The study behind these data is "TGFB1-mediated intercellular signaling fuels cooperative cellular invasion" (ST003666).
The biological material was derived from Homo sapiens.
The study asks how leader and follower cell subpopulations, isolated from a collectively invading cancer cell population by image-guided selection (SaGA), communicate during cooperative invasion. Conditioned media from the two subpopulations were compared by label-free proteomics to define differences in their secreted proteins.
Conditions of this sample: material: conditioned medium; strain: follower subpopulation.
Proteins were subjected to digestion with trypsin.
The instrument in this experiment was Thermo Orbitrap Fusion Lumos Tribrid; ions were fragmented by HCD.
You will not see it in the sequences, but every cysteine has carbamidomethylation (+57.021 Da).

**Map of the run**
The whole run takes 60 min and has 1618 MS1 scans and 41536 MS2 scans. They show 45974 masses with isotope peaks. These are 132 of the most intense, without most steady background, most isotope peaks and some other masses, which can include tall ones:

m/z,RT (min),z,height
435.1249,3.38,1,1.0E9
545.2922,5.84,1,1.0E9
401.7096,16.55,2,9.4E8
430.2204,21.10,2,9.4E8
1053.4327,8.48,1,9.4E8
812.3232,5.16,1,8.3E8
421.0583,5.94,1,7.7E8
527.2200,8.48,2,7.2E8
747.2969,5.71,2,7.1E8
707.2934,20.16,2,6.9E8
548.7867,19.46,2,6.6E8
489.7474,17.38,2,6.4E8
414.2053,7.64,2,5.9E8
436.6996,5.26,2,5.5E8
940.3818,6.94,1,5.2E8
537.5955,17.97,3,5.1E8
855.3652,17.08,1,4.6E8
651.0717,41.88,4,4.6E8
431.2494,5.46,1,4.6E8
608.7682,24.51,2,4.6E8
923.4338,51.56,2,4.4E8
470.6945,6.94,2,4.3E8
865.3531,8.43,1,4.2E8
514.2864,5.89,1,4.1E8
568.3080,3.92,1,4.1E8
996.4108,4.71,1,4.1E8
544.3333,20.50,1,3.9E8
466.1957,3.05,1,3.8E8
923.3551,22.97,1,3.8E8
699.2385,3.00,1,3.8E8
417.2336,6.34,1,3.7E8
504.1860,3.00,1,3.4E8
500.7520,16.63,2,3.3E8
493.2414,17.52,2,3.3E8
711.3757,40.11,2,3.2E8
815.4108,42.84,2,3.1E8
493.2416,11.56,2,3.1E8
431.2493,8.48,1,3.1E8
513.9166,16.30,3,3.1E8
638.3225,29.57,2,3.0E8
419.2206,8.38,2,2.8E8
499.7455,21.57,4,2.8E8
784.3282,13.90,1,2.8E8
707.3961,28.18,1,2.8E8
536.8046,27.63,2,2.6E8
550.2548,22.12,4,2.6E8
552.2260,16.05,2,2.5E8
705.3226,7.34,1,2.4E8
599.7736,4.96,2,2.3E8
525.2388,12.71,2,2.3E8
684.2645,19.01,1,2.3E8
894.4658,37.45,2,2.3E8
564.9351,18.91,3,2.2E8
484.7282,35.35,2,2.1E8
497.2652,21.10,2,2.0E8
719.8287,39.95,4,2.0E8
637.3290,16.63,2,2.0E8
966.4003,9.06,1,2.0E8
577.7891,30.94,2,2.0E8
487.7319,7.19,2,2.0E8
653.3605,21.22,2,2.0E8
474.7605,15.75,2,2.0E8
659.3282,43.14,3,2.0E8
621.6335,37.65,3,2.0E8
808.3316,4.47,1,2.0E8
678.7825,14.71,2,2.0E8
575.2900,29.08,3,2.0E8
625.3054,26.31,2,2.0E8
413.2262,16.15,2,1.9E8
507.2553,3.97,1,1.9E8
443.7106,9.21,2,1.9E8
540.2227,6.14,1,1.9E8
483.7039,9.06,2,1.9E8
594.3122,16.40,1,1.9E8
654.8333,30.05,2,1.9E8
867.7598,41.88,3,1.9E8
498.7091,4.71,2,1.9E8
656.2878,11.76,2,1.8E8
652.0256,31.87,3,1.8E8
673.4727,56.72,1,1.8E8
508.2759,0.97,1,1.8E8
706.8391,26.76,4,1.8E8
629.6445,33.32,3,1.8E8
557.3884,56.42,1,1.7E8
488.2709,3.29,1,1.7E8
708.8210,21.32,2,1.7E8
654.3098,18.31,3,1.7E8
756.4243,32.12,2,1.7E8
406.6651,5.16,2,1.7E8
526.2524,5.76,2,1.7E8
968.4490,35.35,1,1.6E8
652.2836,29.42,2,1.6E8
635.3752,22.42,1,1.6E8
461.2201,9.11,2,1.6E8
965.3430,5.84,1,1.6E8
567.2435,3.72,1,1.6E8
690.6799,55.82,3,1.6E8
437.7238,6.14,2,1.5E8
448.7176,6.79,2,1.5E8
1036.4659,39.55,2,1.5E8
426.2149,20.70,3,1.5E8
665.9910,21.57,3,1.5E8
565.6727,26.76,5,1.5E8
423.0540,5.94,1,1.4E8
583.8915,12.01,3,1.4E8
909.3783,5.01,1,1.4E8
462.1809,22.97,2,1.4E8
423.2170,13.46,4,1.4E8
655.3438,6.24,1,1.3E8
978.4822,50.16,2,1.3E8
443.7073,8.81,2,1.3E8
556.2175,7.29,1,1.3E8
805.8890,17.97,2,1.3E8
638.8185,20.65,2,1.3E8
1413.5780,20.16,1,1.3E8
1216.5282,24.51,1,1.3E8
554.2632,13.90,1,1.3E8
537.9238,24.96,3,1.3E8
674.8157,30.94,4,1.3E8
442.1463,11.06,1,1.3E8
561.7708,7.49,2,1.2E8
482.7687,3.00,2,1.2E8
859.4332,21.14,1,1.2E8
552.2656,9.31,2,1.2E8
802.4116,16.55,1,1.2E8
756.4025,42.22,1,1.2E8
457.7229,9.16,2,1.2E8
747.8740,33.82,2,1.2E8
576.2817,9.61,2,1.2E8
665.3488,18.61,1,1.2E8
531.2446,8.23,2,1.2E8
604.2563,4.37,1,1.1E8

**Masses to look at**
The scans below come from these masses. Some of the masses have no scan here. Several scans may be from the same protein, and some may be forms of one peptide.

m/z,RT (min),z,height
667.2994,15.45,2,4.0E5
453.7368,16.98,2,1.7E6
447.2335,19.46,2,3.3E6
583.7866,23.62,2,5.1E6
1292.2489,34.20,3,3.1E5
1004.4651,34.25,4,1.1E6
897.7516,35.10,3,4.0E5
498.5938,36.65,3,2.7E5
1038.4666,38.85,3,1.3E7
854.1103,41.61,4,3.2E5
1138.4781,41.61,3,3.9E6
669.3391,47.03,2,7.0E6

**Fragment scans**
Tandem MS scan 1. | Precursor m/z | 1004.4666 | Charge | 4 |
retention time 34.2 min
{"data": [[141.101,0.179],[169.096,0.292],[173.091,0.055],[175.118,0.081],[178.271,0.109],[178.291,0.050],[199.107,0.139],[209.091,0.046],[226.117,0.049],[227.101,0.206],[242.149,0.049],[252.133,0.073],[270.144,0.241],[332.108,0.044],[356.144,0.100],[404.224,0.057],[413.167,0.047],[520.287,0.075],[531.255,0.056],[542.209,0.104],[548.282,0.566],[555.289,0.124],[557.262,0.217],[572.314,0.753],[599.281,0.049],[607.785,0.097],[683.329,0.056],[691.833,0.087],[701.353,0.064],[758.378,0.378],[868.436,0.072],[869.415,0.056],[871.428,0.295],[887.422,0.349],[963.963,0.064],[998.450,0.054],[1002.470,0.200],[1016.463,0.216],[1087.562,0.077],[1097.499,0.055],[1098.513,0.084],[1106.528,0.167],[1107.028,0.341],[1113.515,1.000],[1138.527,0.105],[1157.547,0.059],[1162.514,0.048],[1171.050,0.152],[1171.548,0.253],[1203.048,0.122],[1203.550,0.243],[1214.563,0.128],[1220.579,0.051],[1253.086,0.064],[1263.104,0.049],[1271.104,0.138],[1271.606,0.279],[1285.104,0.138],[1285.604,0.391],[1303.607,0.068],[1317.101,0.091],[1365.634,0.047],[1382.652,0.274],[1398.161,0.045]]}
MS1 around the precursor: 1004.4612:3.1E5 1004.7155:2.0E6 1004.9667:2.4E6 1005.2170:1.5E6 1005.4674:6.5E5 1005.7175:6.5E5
Candidate peptides:
* RYVEPPEMIGPM[Oxidation]RPEQFSDEVEPATPEEGEPATQR [almost certain]
From: G antigen 13 (GAGE13, Q4V321) (or a close relative)
Fragment annotation: {"PA-CO internal": 141.10, "PA internal": 169.10, "AT internal": 173.09, "y1": 175.12, "TP internal": 199.11, "EP-H2O internal": 209.09, "EP internal": 227.10, "PAT-H2O internal": 252.13, "PAT internal": 270.14, "SDE internal": 332.11, "PEE internal": 356.14, "y3": 404.22, "PEEG internal": 413.17, "a4": 520.29, "b4-NH3": 531.26, "PEEGE internal": 542.21, "b4": 548.28, "y5-NH3": 555.29, "y10 2+": 557.26, "y5": 572.31, "y11 2+": 607.79, "y13 2+": 691.83, "y6": 701.35, "y7": 758.38, "y8-H2O": 869.42, "b7": 871.43, "y8": 887.42, "b16 2+": 963.96, "y9-H2O": 998.45, "b8": 1002.47, "y9": 1016.46, "y10": 1113.52, "b19 2+": 1138.53, "b20 2+": 1203.05, "b20 2+ iso1": 1203.55, "y11": 1214.56, "y12": 1285.60, "b22 2+": 1317.10, "b23 2+": 1365.63, "y13": 1382.65}

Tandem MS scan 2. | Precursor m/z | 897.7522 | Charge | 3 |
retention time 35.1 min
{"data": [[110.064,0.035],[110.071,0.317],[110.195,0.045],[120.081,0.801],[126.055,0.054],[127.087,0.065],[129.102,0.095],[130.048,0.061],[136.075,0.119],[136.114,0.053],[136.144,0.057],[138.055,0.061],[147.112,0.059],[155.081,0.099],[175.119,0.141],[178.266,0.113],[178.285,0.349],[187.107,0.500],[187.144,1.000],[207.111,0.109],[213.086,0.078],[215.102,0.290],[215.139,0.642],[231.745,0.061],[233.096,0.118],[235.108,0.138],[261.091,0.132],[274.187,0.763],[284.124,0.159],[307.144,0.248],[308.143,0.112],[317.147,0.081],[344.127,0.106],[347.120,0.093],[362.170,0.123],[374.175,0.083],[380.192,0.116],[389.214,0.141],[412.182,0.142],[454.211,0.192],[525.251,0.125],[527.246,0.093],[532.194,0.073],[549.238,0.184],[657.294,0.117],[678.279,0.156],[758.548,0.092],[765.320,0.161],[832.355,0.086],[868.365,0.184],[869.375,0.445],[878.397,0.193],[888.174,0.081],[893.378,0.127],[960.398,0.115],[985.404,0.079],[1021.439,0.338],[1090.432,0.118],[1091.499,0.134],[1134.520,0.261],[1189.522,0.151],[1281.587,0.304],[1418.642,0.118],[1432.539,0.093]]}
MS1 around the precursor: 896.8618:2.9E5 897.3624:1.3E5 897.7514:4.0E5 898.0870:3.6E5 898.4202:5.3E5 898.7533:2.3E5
Candidate peptides:
* TIVPGEQGAEYQHFIQQCTDDVR [almost certain]
From: Coactosin-like protein (COTL1, Q14019)
Fragment annotation: {"H immonium": 110.07, "F immonium": 120.08, "PG-CO internal": 127.09, "Y immonium": 136.08, "PG internal": 155.08, "y1": 175.12, "DV-CO internal": 187.11, "a2": 187.14, "DV internal": 215.10, "b2": 215.14, "y2": 274.19, "PGE internal": 284.12, "y3": 389.21, "PGEQ internal": 412.18, "y6": 765.32, "y7": 893.38, "y8": 1021.44, "y9": 1134.52, "y20 2+": 1189.52, "y10": 1281.59, "y11": 1418.64}

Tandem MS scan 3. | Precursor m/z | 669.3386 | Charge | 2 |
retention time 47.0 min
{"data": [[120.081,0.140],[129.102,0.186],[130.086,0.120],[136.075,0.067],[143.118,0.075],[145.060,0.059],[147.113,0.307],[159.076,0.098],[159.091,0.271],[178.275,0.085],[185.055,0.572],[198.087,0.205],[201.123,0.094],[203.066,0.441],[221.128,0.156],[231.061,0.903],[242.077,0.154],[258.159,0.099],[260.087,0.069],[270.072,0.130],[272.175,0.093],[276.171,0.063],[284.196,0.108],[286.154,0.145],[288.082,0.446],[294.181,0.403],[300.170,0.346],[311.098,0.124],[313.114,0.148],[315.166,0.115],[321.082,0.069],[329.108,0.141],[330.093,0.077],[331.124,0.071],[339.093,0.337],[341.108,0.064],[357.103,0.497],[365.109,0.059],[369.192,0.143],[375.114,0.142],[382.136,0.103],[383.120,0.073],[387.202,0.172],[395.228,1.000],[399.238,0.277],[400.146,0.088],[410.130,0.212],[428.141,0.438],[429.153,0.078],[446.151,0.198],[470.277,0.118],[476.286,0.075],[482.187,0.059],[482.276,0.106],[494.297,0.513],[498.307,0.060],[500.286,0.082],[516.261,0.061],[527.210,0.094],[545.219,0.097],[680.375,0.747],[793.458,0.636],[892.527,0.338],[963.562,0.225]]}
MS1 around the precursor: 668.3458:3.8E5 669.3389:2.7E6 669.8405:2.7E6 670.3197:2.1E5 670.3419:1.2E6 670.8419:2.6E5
Candidate peptides:
* DDGSAVIWVTFK [almost certain]
From: Coactosin-like protein (COTL1, Q14019)
Fragment annotation: {"F immonium": 120.08, "y1-H2O": 129.10, "y1-NH3": 130.09, "GS internal": 145.06, "y1": 147.11, "SA internal": 159.08, "W immonium": 159.09, "VT internal": 201.12, "a2": 203.07, "b2": 231.06, "WV-CO internal": 258.16, "a3": 260.09, "b3-H2O": 270.07, "IW-CO internal": 272.18, "y2-H2O": 276.17, "AVI internal": 284.20, "WV internal": 286.15, "b3": 288.08, "y2": 294.18, "IW internal": 300.17, "GSAV internal": 315.17, "DGSA internal": 331.12, "b4-H2O": 357.10, "WVT-H2O internal": 369.19, "b4": 375.11, "WVT internal": 387.20, "y3": 395.23, "VIW internal": 399.24, "b5-H2O": 428.14, "b5": 446.15, "AVIW internal": 470.28, "y4-H2O": 476.29, "y4": 494.30, "VIWV internal": 498.31, "IWVT internal": 500.29, "b6-H2O": 527.21, "b6": 545.22, "y5": 680.38, "y6": 793.46, "y7": 892.53, "y8": 963.56}

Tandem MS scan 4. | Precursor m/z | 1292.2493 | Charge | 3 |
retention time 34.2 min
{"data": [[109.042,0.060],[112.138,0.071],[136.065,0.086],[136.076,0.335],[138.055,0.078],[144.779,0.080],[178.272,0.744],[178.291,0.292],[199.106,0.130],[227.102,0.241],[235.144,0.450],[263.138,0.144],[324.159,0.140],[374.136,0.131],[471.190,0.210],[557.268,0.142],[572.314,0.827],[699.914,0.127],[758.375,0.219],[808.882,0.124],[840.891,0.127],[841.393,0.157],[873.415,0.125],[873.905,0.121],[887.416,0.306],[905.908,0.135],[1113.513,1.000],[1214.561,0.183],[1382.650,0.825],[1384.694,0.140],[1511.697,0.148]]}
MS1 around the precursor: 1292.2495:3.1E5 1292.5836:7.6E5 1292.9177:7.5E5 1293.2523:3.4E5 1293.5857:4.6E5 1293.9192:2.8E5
Against scan 1, the neutral mass is about 140.11 Da lighter. Recurring here: that scan's y5, y7, y8, y10, y11 and y13.
Candidate peptides:
* YVEPPEM[Oxidation]IGPM[Oxidation]RPEQFSDEVEPATPEEGEPATQR [about even]
From: G antigen 13 (GAGE13, Q4V321) (or a close relative), if the peptide is right
Fragment annotation: {"Y immonium": 136.08, "TP internal": 199.11, "EP internal": 227.10, "a2": 235.14, "b2": 263.14, "PEM[Oxidation] internal": 374.14, "PPEM[Oxidation] internal": 471.19, "y5": 572.31, "y7": 758.38, "y8": 887.42, "y10": 1113.51, "y11": 1214.56, "y13": 1382.65, "y14": 1511.70}

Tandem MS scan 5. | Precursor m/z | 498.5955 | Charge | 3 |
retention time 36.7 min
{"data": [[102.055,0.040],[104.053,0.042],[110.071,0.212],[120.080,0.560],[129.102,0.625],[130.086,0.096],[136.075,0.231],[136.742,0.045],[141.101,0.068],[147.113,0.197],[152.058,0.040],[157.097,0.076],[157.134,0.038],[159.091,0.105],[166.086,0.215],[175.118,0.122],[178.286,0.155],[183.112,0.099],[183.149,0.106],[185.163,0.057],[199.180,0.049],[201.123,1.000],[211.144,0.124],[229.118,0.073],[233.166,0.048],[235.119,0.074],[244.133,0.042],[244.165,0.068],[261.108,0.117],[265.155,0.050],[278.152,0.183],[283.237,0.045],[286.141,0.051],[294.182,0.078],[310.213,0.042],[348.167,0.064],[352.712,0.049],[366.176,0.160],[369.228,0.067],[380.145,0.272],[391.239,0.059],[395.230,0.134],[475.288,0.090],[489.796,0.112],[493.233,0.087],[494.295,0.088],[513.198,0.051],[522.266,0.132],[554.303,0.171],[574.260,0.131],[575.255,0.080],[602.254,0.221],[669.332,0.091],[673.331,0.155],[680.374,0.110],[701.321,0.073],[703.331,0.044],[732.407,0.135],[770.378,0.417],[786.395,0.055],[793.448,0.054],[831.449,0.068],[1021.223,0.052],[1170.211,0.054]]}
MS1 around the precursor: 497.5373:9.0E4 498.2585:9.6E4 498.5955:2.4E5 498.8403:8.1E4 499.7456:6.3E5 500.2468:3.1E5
Against scan 3, the neutral mass is about 156.10 Da heavier. Recurring here: that scan's y1, y2, y3, y4, y5 and y6. Moved by the same mass: scan 3's b5 to 602.25 (b6 here), b6 to 701.32 (b7 here).
Candidate peptides:
* RDDGSAVIWVTFK [almost certain]
From: Coactosin-like protein (COTL1, Q14019)
Fragment annotation: {"F immonium": 120.08, "y1-H2O": 129.10, "y1-NH3": 130.09, "y1": 147.11, "W immonium": 159.09, "y2": 294.18, "y3": 395.23, "y4": 494.30, "b5-H2O": 513.20, "y10 2+": 554.30, "a6": 574.26, "b6": 602.25, "y12 2+": 669.33, "y5": 680.37, "b7": 701.32, "y6": 793.45}

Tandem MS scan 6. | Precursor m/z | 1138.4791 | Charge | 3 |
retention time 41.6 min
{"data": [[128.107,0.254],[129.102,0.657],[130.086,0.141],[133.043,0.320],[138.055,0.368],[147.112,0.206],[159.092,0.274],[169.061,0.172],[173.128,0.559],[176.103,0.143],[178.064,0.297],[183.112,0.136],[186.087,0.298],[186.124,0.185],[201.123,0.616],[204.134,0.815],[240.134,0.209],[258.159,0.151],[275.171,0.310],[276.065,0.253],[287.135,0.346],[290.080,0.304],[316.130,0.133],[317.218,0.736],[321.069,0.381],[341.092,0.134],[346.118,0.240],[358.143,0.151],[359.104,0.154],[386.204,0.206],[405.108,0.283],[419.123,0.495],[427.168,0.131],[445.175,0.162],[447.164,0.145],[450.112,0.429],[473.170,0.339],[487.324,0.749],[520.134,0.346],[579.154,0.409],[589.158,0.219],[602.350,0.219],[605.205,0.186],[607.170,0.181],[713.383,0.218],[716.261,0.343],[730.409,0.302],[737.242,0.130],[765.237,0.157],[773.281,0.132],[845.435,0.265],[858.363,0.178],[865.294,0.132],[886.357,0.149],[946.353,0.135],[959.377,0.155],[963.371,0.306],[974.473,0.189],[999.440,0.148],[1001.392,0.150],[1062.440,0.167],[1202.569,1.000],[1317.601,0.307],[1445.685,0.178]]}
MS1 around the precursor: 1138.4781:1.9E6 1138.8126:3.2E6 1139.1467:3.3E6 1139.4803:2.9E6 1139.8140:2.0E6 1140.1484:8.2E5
Candidate peptides:
* VTGQCCEEWVCDEDSIKDPMEDQDGLLGK [highly likely]
From: CCN family member 1 (CCN1, O00622)
Fragment annotation: {"y1-H2O": 129.10, "y1-NH3": 130.09, "C(cam) immonium": 133.04, "y1": 147.11, "W immonium": 159.09, "a2": 173.13, "b2-H2O": 183.11, "GQ internal": 186.09, "y2-H2O": 186.12, "b2": 201.12, "y2": 204.13, "b3-H2O": 240.13, "CD internal": 276.07, "TGQ internal": 287.14, "CE internal": 290.08, "EW internal": 316.13, "y3": 317.22, "CC internal": 321.07, "GQC internal": 346.12, "PME internal": 358.14, "b4": 386.20, "CDE internal": 405.11, "CEE internal": 419.12, "EEW internal": 445.18, "TGQC internal": 447.16, "CCE internal": 450.11, "DPME internal": 473.17, "y5": 487.32, "CDED internal": 520.13, "CCEE internal": 579.15, "y6": 602.35, "CEEW internal": 605.21, "y7-NH3": 713.38, "y7": 730.41, "y8": 845.44, "y9": 974.47, "y11": 1202.57, "y12": 1317.60, "y13": 1445.69}

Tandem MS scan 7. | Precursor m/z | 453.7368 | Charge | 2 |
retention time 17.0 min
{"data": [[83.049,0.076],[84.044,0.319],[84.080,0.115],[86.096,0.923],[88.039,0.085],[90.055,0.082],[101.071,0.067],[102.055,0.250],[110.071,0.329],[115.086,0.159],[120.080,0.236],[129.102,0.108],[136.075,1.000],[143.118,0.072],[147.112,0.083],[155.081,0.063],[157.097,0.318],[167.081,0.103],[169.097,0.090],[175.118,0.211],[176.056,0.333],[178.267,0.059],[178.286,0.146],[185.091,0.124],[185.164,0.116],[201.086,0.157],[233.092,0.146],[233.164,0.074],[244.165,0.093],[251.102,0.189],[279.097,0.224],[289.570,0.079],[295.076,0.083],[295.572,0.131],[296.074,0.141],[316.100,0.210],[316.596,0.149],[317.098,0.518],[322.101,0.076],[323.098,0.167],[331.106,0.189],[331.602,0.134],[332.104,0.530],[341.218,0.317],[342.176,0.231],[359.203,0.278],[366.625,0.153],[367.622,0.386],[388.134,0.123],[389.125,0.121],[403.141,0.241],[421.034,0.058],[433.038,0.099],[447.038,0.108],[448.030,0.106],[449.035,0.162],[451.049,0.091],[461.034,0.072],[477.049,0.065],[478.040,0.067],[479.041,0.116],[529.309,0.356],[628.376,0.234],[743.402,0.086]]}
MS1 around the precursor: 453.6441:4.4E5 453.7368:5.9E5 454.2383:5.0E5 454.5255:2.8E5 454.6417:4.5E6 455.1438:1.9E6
Candidate peptides:
* YDVGLPSR [almost certain]
From: UDP-N-acetylhexosamine pyrophosphorylase (UAP1, Q16222)
Fragment annotation: {"L/I immonium": 86.10, "D immonium": 88.04, "Y immonium": 136.08, "y1": 175.12, "a2": 251.10, "b2": 279.10, "y3-NH3": 342.18, "y3": 359.20, "y5": 529.31, "y6": 628.38, "y7": 743.40}

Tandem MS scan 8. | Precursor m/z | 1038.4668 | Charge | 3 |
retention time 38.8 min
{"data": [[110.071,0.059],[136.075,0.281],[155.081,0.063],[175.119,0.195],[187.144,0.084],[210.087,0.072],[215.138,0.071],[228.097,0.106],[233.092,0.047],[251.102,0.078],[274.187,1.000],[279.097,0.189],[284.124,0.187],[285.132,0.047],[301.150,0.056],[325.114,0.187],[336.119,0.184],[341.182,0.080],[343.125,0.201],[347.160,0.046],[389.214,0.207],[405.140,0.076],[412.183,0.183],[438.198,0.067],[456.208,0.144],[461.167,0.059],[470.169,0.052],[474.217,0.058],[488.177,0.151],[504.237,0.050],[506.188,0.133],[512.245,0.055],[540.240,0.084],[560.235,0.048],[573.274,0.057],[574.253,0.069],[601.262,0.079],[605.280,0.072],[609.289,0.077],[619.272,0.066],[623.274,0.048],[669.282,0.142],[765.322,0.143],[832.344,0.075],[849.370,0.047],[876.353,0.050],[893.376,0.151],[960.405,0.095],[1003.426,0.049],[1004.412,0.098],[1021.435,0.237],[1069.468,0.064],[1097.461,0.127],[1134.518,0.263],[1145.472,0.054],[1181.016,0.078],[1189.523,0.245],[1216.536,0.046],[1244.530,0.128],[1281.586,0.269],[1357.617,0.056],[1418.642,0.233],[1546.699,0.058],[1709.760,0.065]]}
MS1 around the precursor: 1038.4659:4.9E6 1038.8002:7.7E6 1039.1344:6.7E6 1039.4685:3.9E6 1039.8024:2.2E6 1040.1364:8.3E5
Compared with scan 2, this peptide measures about 422.14 Da heavier. Shared peaks include scan 2's y3, y6, y7, y8, y9, y10, y11 and y20 2+.
Candidate peptides:
* YDGSTIVPGEQGAEYQHFIQQCTDDVR [almost certain]
From: Coactosin-like protein (COTL1, Q14019)
Fragment annotation: {"H immonium": 110.07, "Y immonium": 136.08, "PG internal": 155.08, "y1": 175.12, "TI-CO internal": 187.14, "TI internal": 215.14, "a2": 251.10, "y2": 274.19, "b2": 279.10, "PGE internal": 284.12, "HF internal": 285.13, "b3": 336.12, "y3": 389.21, "b4-H2O": 405.14, "PGEQ internal": 412.18, "y4": 504.24, "b5-H2O": 506.19, "PGEQGA internal": 540.24, "b6-H2O": 619.27, "y6": 765.32, "y7-NH3": 876.35, "y7": 893.38, "y8-H2O": 1003.43, "y8-NH3": 1004.41, "y8": 1021.44, "y9": 1134.52, "y20-NH3 2+": 1181.02, "y20 2+": 1189.52, "y10": 1281.59, "y11": 1418.64, "y12": 1546.70, "y13": 1709.76}

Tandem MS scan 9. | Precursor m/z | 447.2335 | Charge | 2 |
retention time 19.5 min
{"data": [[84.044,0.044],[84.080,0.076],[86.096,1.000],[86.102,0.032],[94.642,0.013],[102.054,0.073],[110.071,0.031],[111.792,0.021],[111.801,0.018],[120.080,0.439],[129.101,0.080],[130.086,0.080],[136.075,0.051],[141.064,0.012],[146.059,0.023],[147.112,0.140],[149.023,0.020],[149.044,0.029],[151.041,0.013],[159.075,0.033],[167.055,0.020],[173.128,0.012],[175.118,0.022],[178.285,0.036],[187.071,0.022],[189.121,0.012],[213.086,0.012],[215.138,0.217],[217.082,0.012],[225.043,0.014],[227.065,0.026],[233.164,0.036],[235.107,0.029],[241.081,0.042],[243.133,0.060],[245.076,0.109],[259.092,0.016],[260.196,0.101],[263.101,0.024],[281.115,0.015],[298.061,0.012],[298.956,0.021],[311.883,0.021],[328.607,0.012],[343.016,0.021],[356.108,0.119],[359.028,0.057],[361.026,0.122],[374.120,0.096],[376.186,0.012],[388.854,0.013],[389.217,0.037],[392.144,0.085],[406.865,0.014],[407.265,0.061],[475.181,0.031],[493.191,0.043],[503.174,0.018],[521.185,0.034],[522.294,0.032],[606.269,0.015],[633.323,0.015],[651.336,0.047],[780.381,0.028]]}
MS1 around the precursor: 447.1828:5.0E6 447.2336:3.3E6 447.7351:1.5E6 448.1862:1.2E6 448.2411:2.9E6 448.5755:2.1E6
Candidate peptides:
* LEEDFIK [almost certain]
From: Coactosin-like protein (COTL1, Q14019)
Fragment annotation: {"E-H2O immonium": 84.04, "K-NH3 immonium": 84.08, "L/I immonium": 86.10, "E immonium": 102.05, "F immonium": 120.08, "y1-H2O": 129.10, "y1-NH3": 130.09, "y1": 147.11, "a2": 215.14, "ED-CO internal": 217.08, "ED-H2O internal": 227.07, "DF-CO internal": 235.11, "EE-H2O internal": 241.08, "b2": 243.13, "ED internal": 245.08, "EE internal": 259.09, "y2": 260.20, "DF internal": 263.10, "EED-H2O internal": 356.11, "EED internal": 374.12, "DFI internal": 376.19, "EDF internal": 392.14, "y3": 407.27, "EEDF internal": 521.19, "y4": 522.29, "y5-H2O": 633.32, "y5": 651.34, "y6": 780.38}

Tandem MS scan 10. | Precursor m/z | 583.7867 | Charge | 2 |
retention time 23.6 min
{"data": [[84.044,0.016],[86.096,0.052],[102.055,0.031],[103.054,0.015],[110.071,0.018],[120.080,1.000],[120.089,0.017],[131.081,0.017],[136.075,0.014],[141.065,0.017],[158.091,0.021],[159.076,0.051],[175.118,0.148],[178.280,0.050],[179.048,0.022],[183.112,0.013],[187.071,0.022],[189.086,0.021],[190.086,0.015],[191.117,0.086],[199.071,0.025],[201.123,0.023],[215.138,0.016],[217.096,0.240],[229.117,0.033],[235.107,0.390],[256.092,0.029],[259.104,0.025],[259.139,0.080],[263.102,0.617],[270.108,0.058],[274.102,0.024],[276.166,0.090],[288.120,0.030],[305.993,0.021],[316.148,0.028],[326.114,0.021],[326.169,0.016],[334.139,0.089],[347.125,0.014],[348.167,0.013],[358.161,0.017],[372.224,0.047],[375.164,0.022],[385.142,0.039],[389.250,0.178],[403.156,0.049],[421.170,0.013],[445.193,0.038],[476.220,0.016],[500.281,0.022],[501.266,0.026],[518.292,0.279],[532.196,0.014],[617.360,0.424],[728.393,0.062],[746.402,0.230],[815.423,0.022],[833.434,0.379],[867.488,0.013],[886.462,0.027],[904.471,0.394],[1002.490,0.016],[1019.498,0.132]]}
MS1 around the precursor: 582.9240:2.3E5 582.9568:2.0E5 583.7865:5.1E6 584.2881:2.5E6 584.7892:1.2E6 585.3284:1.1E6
Candidate peptides:
* FDASEVELTR [almost certain]
From: CCN family member 1 (CCN1, O00622)
Fragment annotation: {"E-H2O immonium": 84.04, "L/I immonium": 86.10, "E immonium": 102.06, "F immonium": 120.08, "AS-CO internal": 131.08, "AS-H2O internal": 141.07, "y1-NH3": 158.09, "AS internal": 159.08, "y1": 175.12, "DA internal": 187.07, "EV-CO internal": 201.12, "LT internal": 215.14, "EV internal": 229.12, "a2": 235.11, "DAS-H2O internal": 256.09, "y2-NH3": 259.14, "b2": 263.10, "ASE-H2O internal": 270.11, "DAS internal": 274.10, "y2": 276.17, "ASE internal": 288.12, "SEV internal": 316.15, "b3": 334.14, "EVE internal": 358.16, "y3-NH3": 372.22, "y3": 389.25, "b4-H2O": 403.16, "b4": 421.17, "SEVE internal": 445.19, "y4-H2O": 500.28, "y4-NH3": 501.27, "y4": 518.29, "y5": 617.36, "y6-H2O": 728.39, "y6": 746.40, "y7-H2O": 815.42, "y7": 833.43, "y8-H2O": 886.46, "y8": 904.47, "y9": 1019.50}

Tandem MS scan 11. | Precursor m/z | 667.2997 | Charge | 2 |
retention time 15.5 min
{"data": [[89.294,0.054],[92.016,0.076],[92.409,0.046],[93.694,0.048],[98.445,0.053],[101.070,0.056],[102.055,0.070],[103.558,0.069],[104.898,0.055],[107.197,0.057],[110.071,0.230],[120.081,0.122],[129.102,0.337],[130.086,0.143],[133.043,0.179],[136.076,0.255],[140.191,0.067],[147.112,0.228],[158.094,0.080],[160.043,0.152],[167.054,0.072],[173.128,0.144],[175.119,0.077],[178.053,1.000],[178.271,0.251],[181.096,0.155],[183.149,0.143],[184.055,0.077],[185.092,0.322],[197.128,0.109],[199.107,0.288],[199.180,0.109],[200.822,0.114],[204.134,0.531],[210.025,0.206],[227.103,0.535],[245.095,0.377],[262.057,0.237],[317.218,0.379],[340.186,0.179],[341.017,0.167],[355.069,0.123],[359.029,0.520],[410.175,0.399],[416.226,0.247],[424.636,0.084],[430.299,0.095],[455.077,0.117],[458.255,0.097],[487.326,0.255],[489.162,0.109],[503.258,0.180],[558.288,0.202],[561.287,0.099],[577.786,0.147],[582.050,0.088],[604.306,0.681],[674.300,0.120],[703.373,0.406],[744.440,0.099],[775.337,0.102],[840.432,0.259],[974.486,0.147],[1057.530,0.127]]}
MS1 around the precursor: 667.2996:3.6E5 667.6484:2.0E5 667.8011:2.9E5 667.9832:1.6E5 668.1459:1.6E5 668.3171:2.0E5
Compared with scan 6, this peptide measures about 2079.83 Da lighter. Recurring here: scan 6's y1, y2, y3, y5 and y9.
Candidate peptides:
* DPM[Oxidation]EDQDGLLGK [almost certain]
From: CCN family member 1 (CCN1, O00622)
Fragment annotation: {"Q immonium": 101.07, "E immonium": 102.06, "y1-H2O": 129.10, "y1-NH3": 130.09, "y1": 147.11, "a2": 185.09, "y2": 204.13, "y3": 317.22, "y4": 430.30, "y5": 487.33, "b4": 489.16, "y9": 974.49}

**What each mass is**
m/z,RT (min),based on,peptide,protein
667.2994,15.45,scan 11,DPM[Oxidation]EDQDGLLGK,CCN1
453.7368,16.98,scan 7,YDVGLPSR,UAP1
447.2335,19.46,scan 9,LEEDFIK,COTL1
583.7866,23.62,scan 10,FDASEVELTR,CCN1
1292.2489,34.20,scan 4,YVEPPEM[Oxidation]IGPM[Oxidation]RPEQFSDEVEPATPEEGEPATQR (uncertain),"GAGE13 (or a close relative), if the peptide is right"
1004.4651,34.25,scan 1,RYVEPPEMIGPM[Oxidation]RPEQFSDEVEPATPEEGEPATQR,GAGE13 (or a close relative)
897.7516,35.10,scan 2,TIVPGEQGAEYQHFIQQCTDDVR,COTL1
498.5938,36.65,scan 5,RDDGSAVIWVTFK,COTL1
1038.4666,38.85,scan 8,YDGSTIVPGEQGAEYQHFIQQCTDDVR,COTL1
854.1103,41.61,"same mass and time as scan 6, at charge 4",VTGQCCEEWVCDEDSIKDPMEDQDGLLGK,CCN1
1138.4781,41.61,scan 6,VTGQCCEEWVCDEDSIKDPMEDQDGLLGK,CCN1
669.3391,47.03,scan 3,DDGSAVIWVTFK,COTL1

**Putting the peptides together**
- Scans 2, 3, 5, 8 and 9: 5 peptides of Coactosin-like protein (COTL1, Q14019). These scans cover residues 18-57 and 120-126 of its 142 residues.
- Scans 6, 10 and 11: 3 peptides of CCN family member 1 (CCN1, O00622). These scans cover residues 153-181 and 185-194 of its 381 residues.